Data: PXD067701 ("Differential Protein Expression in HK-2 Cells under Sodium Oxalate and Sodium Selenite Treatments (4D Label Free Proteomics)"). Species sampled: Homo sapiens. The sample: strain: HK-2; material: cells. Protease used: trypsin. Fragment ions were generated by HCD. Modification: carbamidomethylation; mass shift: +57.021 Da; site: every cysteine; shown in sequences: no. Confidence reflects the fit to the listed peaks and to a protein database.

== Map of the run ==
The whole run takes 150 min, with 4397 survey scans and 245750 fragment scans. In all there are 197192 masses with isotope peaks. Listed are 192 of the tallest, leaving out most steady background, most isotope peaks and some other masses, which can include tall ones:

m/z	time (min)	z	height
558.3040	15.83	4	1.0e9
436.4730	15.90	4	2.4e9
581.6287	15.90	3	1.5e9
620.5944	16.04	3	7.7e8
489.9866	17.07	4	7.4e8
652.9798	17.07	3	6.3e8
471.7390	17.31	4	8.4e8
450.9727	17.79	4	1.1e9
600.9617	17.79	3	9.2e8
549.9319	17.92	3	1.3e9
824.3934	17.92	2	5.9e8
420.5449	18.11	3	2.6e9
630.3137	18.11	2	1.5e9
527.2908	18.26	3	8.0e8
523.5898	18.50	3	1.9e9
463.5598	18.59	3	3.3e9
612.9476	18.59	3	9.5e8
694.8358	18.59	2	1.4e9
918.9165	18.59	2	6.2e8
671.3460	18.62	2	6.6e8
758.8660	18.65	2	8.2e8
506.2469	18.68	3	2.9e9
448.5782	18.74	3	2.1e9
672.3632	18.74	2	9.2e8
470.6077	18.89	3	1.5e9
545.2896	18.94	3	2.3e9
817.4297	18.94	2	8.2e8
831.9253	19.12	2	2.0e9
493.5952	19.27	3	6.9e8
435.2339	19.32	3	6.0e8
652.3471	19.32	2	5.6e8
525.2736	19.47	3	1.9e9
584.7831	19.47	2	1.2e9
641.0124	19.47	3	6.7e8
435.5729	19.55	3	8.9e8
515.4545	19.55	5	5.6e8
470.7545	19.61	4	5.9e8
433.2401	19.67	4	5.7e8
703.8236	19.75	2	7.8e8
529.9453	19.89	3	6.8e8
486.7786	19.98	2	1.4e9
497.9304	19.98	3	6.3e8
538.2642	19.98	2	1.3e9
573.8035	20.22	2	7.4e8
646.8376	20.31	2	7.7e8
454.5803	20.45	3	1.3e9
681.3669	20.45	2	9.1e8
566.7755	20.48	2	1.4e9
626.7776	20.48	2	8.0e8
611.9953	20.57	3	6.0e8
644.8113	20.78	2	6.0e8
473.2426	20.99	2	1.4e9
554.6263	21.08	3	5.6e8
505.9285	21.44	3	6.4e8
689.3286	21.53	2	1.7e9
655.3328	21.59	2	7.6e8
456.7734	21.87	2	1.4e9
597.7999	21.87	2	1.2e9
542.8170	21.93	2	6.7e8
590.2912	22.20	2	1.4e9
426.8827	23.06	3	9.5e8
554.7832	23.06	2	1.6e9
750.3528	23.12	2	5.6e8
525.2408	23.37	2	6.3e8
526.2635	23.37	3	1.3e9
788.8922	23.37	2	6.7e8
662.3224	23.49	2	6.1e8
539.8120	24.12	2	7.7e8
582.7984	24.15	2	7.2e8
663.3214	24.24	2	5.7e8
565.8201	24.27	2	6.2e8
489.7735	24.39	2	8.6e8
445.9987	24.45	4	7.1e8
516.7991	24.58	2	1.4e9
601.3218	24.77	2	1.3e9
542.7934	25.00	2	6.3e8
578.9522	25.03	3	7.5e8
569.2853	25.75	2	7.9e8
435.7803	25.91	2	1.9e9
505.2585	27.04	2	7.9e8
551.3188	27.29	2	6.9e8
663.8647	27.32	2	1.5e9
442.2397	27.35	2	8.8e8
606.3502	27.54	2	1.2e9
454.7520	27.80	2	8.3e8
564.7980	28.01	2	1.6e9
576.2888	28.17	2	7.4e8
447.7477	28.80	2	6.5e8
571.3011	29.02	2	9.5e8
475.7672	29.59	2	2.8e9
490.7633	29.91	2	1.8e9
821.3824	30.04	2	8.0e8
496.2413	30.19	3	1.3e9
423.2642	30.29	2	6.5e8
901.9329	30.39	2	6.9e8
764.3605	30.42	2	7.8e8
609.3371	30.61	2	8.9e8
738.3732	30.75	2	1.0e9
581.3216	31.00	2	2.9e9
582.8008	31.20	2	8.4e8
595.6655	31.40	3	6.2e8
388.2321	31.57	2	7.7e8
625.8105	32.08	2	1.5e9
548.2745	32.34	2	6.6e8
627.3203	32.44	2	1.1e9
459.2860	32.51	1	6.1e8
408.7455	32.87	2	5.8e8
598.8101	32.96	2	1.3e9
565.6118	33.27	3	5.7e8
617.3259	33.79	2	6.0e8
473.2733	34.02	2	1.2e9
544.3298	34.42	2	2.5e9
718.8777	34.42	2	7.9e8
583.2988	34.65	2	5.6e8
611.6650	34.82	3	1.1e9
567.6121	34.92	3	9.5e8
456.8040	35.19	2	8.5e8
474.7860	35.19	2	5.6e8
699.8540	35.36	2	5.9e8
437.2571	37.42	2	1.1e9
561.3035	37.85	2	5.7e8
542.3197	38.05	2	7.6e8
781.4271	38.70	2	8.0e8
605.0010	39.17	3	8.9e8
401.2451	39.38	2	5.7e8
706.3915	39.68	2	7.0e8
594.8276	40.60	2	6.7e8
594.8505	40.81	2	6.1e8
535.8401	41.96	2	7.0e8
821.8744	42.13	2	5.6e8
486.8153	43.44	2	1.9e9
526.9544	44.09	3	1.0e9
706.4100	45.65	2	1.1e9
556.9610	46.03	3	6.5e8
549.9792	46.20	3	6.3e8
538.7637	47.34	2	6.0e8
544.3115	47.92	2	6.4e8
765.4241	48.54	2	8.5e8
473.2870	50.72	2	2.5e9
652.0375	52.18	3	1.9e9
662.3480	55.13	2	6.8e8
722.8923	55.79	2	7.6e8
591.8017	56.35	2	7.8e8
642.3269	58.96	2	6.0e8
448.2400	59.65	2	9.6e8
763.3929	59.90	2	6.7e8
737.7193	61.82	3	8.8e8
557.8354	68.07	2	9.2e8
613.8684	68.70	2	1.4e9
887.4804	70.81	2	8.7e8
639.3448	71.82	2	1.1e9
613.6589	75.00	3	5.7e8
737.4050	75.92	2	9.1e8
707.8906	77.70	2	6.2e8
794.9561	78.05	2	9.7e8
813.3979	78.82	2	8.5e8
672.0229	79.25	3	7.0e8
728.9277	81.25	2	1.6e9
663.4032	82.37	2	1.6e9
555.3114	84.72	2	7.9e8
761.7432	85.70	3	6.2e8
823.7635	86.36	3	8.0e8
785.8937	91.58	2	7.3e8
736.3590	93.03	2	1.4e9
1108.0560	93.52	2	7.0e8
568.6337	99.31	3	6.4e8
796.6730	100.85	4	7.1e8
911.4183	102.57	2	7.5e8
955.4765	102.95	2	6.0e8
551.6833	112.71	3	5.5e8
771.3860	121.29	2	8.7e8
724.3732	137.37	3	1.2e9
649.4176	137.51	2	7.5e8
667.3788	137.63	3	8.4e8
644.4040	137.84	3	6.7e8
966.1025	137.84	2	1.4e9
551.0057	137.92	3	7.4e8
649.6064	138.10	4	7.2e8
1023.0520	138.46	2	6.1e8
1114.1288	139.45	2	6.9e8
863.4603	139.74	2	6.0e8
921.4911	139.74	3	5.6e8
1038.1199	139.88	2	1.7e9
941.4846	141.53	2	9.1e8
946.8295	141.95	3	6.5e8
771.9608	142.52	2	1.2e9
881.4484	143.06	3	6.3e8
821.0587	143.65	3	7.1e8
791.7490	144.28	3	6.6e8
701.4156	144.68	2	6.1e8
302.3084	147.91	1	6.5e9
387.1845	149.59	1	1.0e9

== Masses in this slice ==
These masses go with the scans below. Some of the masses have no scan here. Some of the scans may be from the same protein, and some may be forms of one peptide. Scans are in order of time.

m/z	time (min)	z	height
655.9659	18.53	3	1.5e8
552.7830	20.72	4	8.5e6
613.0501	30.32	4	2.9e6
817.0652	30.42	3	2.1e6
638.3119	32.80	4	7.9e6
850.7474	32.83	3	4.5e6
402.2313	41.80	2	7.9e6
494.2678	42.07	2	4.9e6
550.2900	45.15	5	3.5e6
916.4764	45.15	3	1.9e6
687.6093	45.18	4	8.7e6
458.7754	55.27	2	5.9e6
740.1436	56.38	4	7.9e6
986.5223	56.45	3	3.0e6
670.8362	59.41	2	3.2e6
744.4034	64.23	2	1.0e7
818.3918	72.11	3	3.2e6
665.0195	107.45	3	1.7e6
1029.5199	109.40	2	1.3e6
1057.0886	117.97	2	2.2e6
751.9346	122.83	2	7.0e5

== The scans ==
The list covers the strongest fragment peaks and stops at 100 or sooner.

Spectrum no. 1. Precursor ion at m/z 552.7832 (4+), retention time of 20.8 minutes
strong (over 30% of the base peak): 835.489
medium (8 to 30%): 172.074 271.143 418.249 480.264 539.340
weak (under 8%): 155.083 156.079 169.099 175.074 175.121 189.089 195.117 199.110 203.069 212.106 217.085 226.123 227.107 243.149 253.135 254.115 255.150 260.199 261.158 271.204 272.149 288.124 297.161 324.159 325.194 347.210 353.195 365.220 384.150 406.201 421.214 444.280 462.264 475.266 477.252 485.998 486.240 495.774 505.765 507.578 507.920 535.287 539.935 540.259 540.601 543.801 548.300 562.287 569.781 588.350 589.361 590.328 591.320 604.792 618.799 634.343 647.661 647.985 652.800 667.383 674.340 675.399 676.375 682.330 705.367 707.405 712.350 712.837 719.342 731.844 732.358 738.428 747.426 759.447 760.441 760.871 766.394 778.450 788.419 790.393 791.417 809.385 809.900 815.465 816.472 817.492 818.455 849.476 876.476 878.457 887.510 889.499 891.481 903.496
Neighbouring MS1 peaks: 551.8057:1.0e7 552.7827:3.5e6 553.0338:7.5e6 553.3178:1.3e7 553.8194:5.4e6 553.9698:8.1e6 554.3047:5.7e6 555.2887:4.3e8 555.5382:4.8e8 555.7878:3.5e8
Ions assigned: y(1) +H (156.08), y(2) +V (255.15), y(4) +PQ (480.26), y(6) +PQ (705.37), y(6)++ (353.20), y(13)++ (712.35), y(14)++ +P (760.87), y(14)+++ (507.58), y(15)++ +P (809.39), y(15)+++ (539.94), y(18)+++ +PPE (647.66), b(4) (365.22), b(5) +P (462.26), b(6) +E (591.32), b(4)-H2O (347.21)
Best candidate: LGPPPEPPGGLCHGHPQPQVH - 90%

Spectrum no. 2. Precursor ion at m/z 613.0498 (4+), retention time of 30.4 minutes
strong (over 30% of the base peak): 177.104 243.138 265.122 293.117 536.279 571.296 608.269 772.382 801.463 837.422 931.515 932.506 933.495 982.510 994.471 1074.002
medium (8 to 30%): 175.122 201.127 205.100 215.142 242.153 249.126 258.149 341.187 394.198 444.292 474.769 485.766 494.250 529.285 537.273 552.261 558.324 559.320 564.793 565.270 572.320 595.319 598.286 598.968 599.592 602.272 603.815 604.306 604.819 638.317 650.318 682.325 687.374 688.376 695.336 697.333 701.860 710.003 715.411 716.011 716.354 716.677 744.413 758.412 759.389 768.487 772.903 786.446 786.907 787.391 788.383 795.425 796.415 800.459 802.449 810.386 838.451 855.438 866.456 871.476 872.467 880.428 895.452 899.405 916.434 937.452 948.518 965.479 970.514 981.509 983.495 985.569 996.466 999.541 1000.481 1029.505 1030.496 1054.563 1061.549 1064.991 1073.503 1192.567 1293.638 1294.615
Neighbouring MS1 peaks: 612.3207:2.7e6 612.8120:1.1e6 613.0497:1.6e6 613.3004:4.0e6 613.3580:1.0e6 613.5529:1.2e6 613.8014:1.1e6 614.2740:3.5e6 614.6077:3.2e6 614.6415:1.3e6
Ions assigned: y(4) (536.28), y(5) +N (650.32), y(6) +H (787.39), y(6)++ (394.20), y(7) +E (916.43), y(8) +L (1029.51), y(9) +Y (1192.57), y(10) +T (1293.64), y(12)++ +HI (772.38), y(14)++ +SE (880.43), y(15)++ +N (937.45), y(16)++ +N (994.47), y(18)++ +GT (1073.50), y(18)+++ (716.01), y(2)-H2O (258.15), y(7)-NH3 (899.41), y(10)-H2O++ (638.32), y(11)-NH3++ (695.34), y(18)-NH3++ (1064.99), y(18)++ isotope (1074.00)
Best candidate: VGFGTNNSEHITYLEHNPYEK - 90%

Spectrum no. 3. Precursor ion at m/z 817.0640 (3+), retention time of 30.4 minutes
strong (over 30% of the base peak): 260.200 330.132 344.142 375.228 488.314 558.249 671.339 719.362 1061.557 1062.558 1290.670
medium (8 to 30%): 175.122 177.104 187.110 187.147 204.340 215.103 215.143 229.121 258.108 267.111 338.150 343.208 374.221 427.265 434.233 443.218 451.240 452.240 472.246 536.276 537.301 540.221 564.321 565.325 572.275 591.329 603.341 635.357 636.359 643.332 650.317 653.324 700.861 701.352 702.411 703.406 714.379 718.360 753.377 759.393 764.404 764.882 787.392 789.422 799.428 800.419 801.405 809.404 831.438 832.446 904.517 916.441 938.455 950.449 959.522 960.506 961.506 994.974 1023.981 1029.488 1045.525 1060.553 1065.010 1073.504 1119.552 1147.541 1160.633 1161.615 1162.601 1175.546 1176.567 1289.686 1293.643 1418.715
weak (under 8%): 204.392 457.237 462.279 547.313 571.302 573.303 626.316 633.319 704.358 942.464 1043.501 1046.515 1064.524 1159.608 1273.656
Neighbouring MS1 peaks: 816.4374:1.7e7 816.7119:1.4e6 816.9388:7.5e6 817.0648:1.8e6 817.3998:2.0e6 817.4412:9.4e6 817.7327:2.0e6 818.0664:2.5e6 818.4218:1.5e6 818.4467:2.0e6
The same neutral mass as scan 2, in a different charge state and at about the same time. The peaks in common include scan 2's y(4), y(5), y(8) and y(18)++.
Ions assigned: y(4) (536.28), y(5) +N (650.32), y(8) +LEH (1029.49), y(18)++ (1073.50), y(20)++ +GF (1175.55)
Best candidate: VGFGTNNSEHITYLEHNPYEK - 60% / another sequence or form - 40%

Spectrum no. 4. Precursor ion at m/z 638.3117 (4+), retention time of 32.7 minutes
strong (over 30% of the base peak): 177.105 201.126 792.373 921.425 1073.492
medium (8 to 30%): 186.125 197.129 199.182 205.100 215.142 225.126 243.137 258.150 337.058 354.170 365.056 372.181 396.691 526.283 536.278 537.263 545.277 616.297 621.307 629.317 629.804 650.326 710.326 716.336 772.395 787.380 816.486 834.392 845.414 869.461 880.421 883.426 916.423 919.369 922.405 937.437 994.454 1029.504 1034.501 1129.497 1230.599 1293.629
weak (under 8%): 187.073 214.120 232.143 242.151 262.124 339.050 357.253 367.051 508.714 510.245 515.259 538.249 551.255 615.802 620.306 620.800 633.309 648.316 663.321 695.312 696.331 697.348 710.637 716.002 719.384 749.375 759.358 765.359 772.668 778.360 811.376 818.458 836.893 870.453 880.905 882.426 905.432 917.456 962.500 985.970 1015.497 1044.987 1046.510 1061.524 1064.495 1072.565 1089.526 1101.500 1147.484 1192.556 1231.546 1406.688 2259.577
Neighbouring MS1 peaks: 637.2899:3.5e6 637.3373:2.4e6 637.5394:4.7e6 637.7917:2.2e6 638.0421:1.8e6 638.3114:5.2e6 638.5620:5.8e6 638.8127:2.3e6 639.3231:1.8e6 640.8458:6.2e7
Against scan 2, the neutral mass is about 101.05 Da heavier. Shared peaks include that scan's y(9), y(10), y(12)++, y(14)++, y(15)++, y(16)++, y(18)++ and y(18)+++.
Ions assigned: y(4) (536.28), y(5) +N (650.33), y(6) +H (787.38), y(7) +E (916.42), y(8) +L (1029.50), y(8)++ (515.26), y(9) +Y (1192.56), y(10) +T (1293.63), y(11) +I (1406.69), y(12)++ +H (772.40), y(13)++ +E (836.89), y(14)++ +S (880.42), y(15)++ +N (937.44), y(16)++ +N (994.45), y(16)+++ (663.32), y(17)++ +T (1044.99), y(18)++ +G (1073.49), y(18)+++ (716.00), b(2) +TV (201.13), b(3) +G (258.15), b(16)++ (882.43), y(16)-NH3++ (985.97), y(18)-H2O++ (1064.50), b(6)-H2O (545.28), b(12)-H2O++ (620.31), b(20)-NH3++ (1129.50), y(18)+++ isotope (716.34)
Best candidate: TVGFGTNNSEHITYLEHNPYEK - 99%

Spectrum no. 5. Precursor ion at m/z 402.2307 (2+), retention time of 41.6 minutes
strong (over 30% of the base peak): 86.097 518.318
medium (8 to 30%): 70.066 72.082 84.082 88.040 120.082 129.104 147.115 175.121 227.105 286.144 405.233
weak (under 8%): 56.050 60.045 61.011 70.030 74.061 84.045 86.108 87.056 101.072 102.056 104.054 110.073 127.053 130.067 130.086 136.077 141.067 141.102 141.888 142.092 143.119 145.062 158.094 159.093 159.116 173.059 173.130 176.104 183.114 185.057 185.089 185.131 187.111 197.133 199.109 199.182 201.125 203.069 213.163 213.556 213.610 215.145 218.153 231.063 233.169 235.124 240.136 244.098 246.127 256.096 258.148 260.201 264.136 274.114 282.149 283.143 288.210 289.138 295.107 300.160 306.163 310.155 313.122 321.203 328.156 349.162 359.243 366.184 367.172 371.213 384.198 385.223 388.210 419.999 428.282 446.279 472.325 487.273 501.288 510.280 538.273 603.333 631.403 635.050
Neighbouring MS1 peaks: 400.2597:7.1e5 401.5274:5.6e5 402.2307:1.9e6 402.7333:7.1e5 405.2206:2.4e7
Ions assigned: y(1) +R (175.12), y(2) +M (306.16), y(3) +V (405.23), y(4) +L (518.32), y(5) +L (631.40), b(2) +DG (173.06), b(3) +L (286.14), y(1)-NH3 (158.09), y(2)-NH3 (289.14), y(3)-NH3 (388.21), y(4)-NH3 (501.29), a(1) (88.04), a(2) (145.06), a(3) (258.15), internal-LV (213.16), immonium V (72.08), immonium L/I (86.10), immonium M (104.05)
Best candidate: DGLLVMR - 98%

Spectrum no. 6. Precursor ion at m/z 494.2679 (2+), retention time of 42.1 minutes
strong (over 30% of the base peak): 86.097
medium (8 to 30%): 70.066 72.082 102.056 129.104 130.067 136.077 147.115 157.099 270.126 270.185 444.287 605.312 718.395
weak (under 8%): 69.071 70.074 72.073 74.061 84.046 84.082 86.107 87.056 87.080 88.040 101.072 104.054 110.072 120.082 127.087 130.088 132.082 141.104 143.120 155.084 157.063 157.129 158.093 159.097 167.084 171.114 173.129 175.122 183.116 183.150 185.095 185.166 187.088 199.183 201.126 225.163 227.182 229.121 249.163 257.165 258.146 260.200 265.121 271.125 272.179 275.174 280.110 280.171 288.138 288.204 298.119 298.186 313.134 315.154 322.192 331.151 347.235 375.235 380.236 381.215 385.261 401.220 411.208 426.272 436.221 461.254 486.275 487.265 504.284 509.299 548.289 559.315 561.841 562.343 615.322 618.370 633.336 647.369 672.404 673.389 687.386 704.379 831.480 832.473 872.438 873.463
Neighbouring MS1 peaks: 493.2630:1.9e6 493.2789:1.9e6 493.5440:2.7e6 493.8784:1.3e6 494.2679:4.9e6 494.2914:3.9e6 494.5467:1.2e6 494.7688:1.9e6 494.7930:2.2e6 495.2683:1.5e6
Ions assigned: y(1) +K (147.12), y(2) +I (260.20), y(3) +S (347.24), y(4) +P (444.29), y(5) +D (559.32), y(6) +L (672.40), y(1)-H2O (129.10), y(1)-NH3 (130.09), y(4)-H2O (426.27), b(2)-H2O (298.12), b(3)-H2O (411.21), a(1) (102.06), a(2) (288.14), a(3) (401.22), immonium P (70.07), immonium E-H2O (84.05), immonium K-NH3 (84.08), immonium L/I (86.10), immonium D (88.04), immonium W (159.10)
Best candidate: EWLDPSIK - 99%

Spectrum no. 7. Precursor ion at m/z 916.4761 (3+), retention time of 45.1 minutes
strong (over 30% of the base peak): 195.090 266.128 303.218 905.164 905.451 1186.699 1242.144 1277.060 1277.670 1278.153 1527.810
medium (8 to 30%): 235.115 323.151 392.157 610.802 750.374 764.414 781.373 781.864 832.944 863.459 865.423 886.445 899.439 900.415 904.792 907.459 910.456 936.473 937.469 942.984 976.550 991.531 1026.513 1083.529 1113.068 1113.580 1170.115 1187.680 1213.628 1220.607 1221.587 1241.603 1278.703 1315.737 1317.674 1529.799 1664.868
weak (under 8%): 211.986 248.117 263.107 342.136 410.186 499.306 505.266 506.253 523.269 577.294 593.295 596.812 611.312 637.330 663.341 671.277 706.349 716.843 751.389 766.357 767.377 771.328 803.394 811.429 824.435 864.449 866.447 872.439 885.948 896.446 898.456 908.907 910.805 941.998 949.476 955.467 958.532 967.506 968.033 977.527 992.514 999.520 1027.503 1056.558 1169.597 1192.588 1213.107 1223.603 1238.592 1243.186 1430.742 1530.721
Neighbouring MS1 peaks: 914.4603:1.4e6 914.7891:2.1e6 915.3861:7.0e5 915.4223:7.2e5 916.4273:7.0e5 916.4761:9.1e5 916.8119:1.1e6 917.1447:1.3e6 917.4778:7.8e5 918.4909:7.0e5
Ions assigned: y(2) +KR (303.22), y(4) +SD (505.27), y(6) +AS (663.34), y(7) +S (750.37), y(8) +I (863.46), y(9) +I (976.55), y(11) +PI (1186.70), y(12) +E (1315.74), y(13) +D (1430.74), y(14) +P (1527.81), y(14)++ (764.41), y(15) +H (1664.87), y(15)++ (832.94), y(17)++ +AF (942.00), y(18)++ +V (991.53), y(20)++ +NE (1113.07), y(21)++ +I (1169.60), y(22)++ +S (1213.11), b(2) +GH (195.09), b(3) +A (266.13), b(4) +G (323.15), b(5) +S (410.19), b(6) +I (523.27), b(8) +NE (766.36), b(9) +V (865.42), b(10) +A (936.47), b(11) +F (1083.53), b(12) +H (1220.61), b(12)++ (610.80), b(13) +P (1317.67), b(14)++ +D (716.84), b(15)++ +E (781.37), b(17)++ +PI (886.45), b(18)++ +I (942.98), b(19)++ +I (999.52), y(9)-H2O (958.53), y(15)-NH3++ (824.44), b(3)-H2O (248.12), b(25)-H2O++ (1278.15), precursor-H2O+++ (910.46), precursor-NH3+++ (910.81), internal-PDE (342.14), b(10) isotope (937.47)
Best candidate: GHAGSINEVAFHPDEPIIISASSDKR - 99%

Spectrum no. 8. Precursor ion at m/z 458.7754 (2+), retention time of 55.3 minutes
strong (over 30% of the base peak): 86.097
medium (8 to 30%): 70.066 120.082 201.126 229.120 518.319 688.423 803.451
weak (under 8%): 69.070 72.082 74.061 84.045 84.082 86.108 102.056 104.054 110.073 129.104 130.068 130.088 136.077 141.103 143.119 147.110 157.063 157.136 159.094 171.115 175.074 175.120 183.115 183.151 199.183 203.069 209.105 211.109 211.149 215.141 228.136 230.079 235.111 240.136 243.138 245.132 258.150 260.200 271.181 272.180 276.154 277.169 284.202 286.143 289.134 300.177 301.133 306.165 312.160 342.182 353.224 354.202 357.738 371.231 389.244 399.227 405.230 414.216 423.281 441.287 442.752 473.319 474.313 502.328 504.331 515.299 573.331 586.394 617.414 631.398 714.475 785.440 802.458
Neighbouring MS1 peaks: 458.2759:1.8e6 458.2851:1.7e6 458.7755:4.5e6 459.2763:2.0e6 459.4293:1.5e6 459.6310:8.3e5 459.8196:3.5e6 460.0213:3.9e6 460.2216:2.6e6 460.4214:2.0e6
Relative to scan 5, this peptide measures about 113.09 Da heavier. The peaks in common include scan 5's y(1), y(2), y(3), y(4) and y(5). Shifted by that mass: scan 5's b(2) to 286.14 (b(3) here), b(3) to 399.23 (b(4) here).
Ions assigned: y(1) +R (175.12), y(2) +M (306.17), y(3) +V (405.23), y(4) +L (518.32), y(5) +L (631.40), y(6) +G (688.42), y(7) +D (803.45), b(2) +ID (229.12), b(3) +G (286.14), b(4) +L (399.23), y(2)-NH3 (289.13), y(7)-H2O (785.44), b(2)-H2O (211.11), a(2) (201.13), a(3) (258.15), a(4) (371.23), internal-GL-CO (143.12), internal-GL (171.12), immonium V (72.08), immonium L/I (86.10), immonium M (104.05)
Best candidate: IDGLLVMR - 99%

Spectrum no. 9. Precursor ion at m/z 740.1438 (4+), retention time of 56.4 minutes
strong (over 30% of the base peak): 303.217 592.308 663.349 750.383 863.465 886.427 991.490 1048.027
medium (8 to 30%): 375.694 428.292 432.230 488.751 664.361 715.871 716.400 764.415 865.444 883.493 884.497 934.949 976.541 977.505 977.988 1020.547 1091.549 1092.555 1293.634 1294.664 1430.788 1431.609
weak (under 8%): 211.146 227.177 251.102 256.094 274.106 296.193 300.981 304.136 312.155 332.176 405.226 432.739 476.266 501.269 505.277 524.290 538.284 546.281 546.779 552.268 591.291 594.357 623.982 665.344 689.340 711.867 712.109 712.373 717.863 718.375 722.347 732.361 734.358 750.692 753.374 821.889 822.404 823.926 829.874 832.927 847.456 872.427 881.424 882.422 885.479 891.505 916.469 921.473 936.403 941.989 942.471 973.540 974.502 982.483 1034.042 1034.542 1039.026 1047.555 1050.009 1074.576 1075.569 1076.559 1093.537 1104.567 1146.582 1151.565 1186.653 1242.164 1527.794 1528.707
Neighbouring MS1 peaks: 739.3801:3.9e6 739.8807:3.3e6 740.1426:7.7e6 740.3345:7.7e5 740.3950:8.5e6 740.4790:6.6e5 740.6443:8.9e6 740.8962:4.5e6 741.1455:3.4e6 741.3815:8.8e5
Compared with scan 7, this peptide measures about 210.14 Da heavier. Recurring here: that scan's y(4), y(6), y(7), y(8), y(9), y(14)++, y(15)++ and y(17)++. Moved by the same mass, divided by the ion's charge: scan 7's b(2) to 405.23 (b(4) here), b(3) to 476.27 (b(5) here), b(9) to 1075.57 (b(11) here), b(12)++ to 715.87 (b(14)++ here), b(13) to 1527.79 (b(15) here).
Ions assigned: y(2) +KR (303.22), y(4) +SD (505.28), y(5) +S (592.31), y(6) +A (663.35), y(6)++ (332.18), y(7) +S (750.38), y(7)++ (375.69), y(8) +I (863.47), y(8)++ (432.23), y(9) +I (976.54), y(13) (1430.79), y(14)++ +P (764.42), y(15)++ +H (832.93), y(17)++ +AF (941.99), y(26)+++ (916.47), y(27)++++ +P (711.87), b(2) +LP (211.15), b(4) +GH (405.23), b(5) +A (476.27), b(9) (847.46), b(10)++ +E (488.75), b(11) +V (1075.57), b(11)++ (538.28), b(12) +A (1146.58), b(14)++ +FH (715.87), b(15) +P (1527.79), b(16)++ +D (821.89), b(17)++ +E (886.43), b(17)+++ (591.29), b(18)++ +P (934.95), b(19)++ +I (991.49), b(20)++ +I (1048.03), b(21)++ +I (1104.57), y(7)-H2O (732.36), y(15)-H2O++ (823.93), y(19)-NH3++ (1047.56), b(19)-H2O++ (982.48), b(20)-H2O++ (1039.03), internal-II (227.18), internal-PDEPI (552.27)
Best candidate: LPGHAGSINEVAFHPDEPIIISASSDKR - 99%

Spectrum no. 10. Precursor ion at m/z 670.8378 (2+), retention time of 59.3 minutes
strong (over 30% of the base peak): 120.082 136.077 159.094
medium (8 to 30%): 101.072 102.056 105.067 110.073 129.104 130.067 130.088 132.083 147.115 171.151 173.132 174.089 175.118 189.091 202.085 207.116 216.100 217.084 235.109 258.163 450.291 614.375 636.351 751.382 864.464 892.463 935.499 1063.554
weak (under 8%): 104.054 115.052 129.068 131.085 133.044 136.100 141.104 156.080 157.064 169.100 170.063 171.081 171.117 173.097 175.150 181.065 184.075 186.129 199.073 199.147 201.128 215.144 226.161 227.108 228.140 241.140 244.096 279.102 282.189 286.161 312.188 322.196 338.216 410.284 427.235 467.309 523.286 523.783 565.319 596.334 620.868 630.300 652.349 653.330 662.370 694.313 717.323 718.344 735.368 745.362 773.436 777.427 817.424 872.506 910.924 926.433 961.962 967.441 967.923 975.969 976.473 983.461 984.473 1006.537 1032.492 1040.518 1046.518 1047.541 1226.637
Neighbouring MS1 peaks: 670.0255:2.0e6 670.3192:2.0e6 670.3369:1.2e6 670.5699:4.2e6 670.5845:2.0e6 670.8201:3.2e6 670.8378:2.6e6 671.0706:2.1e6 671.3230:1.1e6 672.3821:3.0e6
Ions assigned: y(1) +K (147.12), y(3) +FR (450.29), y(4) +D (565.32), y(5) +A (636.35), y(6) +D (751.38), y(7) +L (864.46), y(8) +A (935.50), y(9) +Q (1063.55), y(10) +Y (1226.64), y(1)-H2O (129.10), y(1)-NH3 (130.09), y(9)-NH3 (1046.52), y(9)-H2O++ (523.29), y(9)-NH3++ (523.78), immonium Q (101.07), immonium F (120.08), immonium Y (136.08)
Best candidate: NYQALDADFRK - 90%

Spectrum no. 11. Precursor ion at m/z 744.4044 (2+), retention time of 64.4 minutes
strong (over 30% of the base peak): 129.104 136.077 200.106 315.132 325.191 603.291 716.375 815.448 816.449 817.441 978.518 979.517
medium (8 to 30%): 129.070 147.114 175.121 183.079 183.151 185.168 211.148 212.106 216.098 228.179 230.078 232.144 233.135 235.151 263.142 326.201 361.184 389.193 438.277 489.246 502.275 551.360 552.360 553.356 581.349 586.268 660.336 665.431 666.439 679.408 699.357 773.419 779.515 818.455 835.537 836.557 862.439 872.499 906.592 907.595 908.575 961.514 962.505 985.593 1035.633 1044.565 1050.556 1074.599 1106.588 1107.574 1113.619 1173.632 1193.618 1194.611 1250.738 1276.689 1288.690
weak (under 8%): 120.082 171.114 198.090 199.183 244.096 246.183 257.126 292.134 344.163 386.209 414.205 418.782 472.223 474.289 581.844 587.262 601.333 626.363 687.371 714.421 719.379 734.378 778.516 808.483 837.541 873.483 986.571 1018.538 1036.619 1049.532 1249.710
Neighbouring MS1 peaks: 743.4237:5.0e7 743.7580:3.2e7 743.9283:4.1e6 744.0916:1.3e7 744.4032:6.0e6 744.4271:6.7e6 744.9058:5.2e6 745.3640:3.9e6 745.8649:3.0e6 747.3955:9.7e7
Ions assigned: y(1) +K (147.11), y(2) +V (246.18), y(4) +EV (474.29), y(6) +EM (734.38), y(7) +Q (862.44), y(8) +V (961.51), y(9) +L (1074.60), y(10) +V (1173.63), y(11) +D (1288.69), b(2) +AQ (200.11), b(3) +D (315.13), b(4) +V (414.21), b(6) +LV (626.36), y(1)-H2O (129.10), y(6)-H2O (716.38), b(2)-NH3 (183.08), a(4) (386.21)
Best candidate: AQDVLVQEMEVVK - 99%

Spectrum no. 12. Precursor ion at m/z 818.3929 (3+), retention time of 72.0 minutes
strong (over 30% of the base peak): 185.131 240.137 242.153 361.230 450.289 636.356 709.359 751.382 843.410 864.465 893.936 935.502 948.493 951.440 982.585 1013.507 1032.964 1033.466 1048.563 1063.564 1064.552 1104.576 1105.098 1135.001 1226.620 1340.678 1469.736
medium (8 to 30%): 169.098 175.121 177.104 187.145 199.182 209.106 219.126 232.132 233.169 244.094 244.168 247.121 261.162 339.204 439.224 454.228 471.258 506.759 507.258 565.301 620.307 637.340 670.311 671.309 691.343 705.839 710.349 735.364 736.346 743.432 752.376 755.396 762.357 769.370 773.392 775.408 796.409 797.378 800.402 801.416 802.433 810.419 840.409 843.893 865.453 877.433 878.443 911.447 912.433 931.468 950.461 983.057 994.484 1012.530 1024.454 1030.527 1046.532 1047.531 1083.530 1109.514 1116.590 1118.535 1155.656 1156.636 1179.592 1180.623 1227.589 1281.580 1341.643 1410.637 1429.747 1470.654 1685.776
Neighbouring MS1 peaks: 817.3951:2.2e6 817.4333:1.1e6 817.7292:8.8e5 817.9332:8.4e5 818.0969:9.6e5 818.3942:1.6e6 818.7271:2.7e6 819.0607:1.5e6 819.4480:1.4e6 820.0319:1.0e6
Compared with scan 10, the neutral mass is about 1112.50 Da heavier. Shared peaks include that scan's y(3), y(5), y(6), y(7), y(8), y(9) and y(10).
Ions assigned: y(3) +FRK (450.29), y(5) +AD (636.36), y(6) +D (751.38), y(7) +L (864.47), y(8) +A (935.50), y(9) +Q (1063.56), y(10) +Y (1226.62), y(11) +N (1340.68), y(12) +E (1469.74), y(12)++ (735.36), y(14) +SE (1685.78), y(14)++ (843.41), y(15)++ +T (893.94), y(16)++ +D (951.44), y(17)++ +Y (1032.96), y(19)++ +GF (1135.00), b(2) +AL (185.13), b(3) +G (242.15), y(9)-NH3 (1046.53), y(17)-NH3++ (1024.45), y(17)++ isotope (1033.47), y(9)-NH3 isotope (1047.53)
Best candidate: ALGFYDTSEENYQALDADFRK - 99%

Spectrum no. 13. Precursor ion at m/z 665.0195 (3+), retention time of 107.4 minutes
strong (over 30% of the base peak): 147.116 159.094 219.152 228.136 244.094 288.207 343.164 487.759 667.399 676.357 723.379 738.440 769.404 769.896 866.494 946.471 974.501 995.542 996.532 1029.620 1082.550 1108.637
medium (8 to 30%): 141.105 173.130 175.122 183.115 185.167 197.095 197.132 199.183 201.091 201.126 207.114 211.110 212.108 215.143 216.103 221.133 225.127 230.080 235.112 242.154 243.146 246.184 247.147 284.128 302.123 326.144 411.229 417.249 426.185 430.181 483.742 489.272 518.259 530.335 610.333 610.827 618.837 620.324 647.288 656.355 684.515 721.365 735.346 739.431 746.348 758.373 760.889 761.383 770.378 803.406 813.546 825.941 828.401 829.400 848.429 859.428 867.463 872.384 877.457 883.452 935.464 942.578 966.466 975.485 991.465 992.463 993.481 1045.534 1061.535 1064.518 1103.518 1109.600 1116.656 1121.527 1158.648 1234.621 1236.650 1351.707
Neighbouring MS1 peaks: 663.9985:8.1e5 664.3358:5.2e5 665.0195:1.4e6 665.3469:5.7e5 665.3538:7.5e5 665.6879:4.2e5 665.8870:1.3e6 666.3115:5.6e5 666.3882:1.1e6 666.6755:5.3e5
Ions assigned: y(1) +R (175.12), y(2) +L (288.21), y(3) +E (417.25), y(4) +L (530.34), y(5) +H (667.40), y(6) +A (738.44), y(7) +Q (866.49), y(8) +E (995.54), y(9) +I (1108.64), y(10)++ +Q (618.84), y(11) +D (1351.71), y(11)++ (676.36), y(12)++ +W (769.40), y(13)++ +L (825.94), y(14)++ +D (883.45), b(2) +LN (228.14), b(3) +D (343.16), y(8)-H2O++ (489.27), y(10)-NH3++ (610.33), y(12)-NH3++ (760.89), b(2)-NH3 (211.11), b(3)-NH3 (326.14), immonium W (159.09)
Best candidate: LNDLWDQIEQAHLELR - 99%

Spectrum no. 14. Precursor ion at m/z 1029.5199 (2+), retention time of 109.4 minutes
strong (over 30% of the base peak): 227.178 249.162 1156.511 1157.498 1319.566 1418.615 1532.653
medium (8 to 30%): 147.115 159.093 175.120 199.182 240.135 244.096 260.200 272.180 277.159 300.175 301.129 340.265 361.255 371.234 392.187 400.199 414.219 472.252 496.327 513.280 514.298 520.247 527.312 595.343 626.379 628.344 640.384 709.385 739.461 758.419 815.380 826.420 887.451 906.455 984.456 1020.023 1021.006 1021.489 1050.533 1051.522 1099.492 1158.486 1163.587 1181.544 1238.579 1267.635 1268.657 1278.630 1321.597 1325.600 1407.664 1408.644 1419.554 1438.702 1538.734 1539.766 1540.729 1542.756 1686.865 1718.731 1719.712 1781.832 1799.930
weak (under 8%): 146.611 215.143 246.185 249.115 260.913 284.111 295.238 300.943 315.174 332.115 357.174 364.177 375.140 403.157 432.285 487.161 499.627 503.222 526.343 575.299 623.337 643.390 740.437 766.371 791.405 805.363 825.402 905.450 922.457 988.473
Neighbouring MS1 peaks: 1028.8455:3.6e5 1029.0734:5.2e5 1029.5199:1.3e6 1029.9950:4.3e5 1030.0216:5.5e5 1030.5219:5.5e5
Ions assigned: y(1) +K (147.12), y(2) +L (260.20), y(3) +T (361.26), y(4) +A (432.29), y(5) +Y (595.34), y(6) +N (709.39), y(8) +CD (984.46), y(9) +D (1099.49), y(10) +G (1156.51), y(11) +Y (1319.57), y(12) +V (1418.62), y(13) +N (1532.65), y(14) +W (1718.73), b(2) +IL (227.18), b(3) +L (340.27), b(4) +W (526.34), b(5) +N (640.38), b(6) +V (739.46), b(15)-NH3 (1781.83), a(2) (199.18), precursor-NH3++ (1021.01), internal-WNV (400.20), internal-LWN (414.22), immonium W (159.09)
Best candidate: ILLWNVYGDCDNYATLK - 99%

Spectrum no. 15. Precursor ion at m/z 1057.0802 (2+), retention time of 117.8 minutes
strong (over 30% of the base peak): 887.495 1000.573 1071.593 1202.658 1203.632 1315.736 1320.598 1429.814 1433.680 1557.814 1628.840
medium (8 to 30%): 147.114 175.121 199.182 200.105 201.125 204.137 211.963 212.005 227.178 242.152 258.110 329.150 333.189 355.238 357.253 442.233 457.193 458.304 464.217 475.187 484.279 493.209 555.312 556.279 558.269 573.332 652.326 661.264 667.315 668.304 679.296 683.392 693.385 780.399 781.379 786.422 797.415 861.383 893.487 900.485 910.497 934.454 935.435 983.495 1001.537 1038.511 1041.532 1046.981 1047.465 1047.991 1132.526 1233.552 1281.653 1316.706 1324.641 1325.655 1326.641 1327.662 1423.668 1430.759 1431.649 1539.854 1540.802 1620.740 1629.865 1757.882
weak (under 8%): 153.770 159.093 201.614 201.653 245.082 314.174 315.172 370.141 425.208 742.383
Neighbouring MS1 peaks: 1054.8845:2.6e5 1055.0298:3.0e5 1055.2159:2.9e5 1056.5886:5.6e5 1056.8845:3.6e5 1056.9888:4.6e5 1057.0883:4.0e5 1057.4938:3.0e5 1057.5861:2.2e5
Ions assigned: y(1) +K (147.11), y(3) +PL (357.25), y(4) +T (458.30), y(5) +D (573.33), y(8) +TNV (887.50), y(9) +L (1000.57), y(10) +A (1071.59), y(11) +M (1202.66), y(12) +L (1315.74), y(13) +N[Deamidated] (1430.76), y(15) +AQ (1629.87), b(2) +IL (227.18), b(3) +Q (355.24), b(4) +E (484.28), b(5) +A (555.31), b(14) (1540.80), b(7)-H2O (780.40), b(7)-NH3 (781.38), b(8)-H2O (893.49), a(2) (199.18), internal-QEA (329.15), internal-LQEA (442.23)
Best candidate: ILQEAQN[Deamidated]LMALTNVDTPLK - 80% / another sequence or form - 20%

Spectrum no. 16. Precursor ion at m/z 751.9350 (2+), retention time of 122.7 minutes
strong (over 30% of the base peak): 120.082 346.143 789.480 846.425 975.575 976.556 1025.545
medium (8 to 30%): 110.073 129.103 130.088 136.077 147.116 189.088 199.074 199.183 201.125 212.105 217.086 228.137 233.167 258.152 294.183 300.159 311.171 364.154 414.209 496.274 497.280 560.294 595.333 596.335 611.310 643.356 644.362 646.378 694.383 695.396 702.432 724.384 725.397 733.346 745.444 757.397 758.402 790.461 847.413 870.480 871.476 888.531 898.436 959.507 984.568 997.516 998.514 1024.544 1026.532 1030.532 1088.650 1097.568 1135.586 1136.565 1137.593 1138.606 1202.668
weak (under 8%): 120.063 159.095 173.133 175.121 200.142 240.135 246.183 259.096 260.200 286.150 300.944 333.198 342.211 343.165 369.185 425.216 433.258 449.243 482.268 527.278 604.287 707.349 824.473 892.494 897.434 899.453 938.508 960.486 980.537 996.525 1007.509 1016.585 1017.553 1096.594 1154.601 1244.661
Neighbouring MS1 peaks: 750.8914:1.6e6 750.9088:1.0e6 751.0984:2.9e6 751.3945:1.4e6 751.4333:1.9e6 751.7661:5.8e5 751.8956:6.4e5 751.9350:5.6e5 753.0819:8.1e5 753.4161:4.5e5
Ions assigned: -
Best candidate: unidentified

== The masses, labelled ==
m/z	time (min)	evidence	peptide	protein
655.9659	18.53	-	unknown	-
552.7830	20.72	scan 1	LGPPPEPPGGLCHGHPQPQVH	NFKB2
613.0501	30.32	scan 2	VGFGTNNSEHITYLEHNPYEK	CDC5L
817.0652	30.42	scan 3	VGFGTNNSEHITYLEHNPYEK (uncertain)	CDC5L, if the peptide is right
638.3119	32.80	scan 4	TVGFGTNNSEHITYLEHNPYEK	CDC5L
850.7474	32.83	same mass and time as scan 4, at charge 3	TVGFGTNNSEHITYLEHNPYEK	CDC5L
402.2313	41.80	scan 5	DGLLVMR	PPIH
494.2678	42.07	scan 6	EWLDPSIK	CDC5L
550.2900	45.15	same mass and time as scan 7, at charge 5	GHAGSINEVAFHPDEPIIISASSDKR	SNRNP40
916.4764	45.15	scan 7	GHAGSINEVAFHPDEPIIISASSDKR	SNRNP40
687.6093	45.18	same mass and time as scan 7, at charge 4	GHAGSINEVAFHPDEPIIISASSDKR	SNRNP40
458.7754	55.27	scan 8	IDGLLVMR	PPIH
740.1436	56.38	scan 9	LPGHAGSINEVAFHPDEPIIISASSDKR	SNRNP40
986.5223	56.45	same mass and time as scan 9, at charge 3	LPGHAGSINEVAFHPDEPIIISASSDKR	SNRNP40
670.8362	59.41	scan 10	NYQALDADFRK	CDC5L
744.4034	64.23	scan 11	AQDVLVQEMEVVK	CDC5L
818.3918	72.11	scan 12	ALGFYDTSEENYQALDADFRK	CDC5L
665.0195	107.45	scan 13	LNDLWDQIEQAHLELR	CDC5L
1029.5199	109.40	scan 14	ILLWNVYGDCDNYATLK	SNRNP40
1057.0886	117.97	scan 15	ILQEAQN[Deamidated]LMALTNVDTPLK (uncertain)	CDC5L, if the peptide is right
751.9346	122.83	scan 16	unknown	-

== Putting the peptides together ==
- Scans 2, 4, 6, 10, 11, 12 and 13: 7 peptides of Cell division cycle 5-like protein (CDC5L, Q99459). These scans cover residues 52-59, 221-241, 602-623, 632-644 and 735-750 of its 802 residues. Scans 3 and 15 may belong here too.
- Scans 5 and 8: 2 peptides of Peptidyl-prolyl cis-trans isomerase H (PPIH, O43447). These scans cover residues 145-152 of its 177 residues.
- Scans 7, 9 and 14: 3 peptides of U5 small nuclear ribonucleoprotein 40 kDa protein (SNRNP40, Q96DI7). These scans cover residues 90-106 and 323-350 of its 357 residues.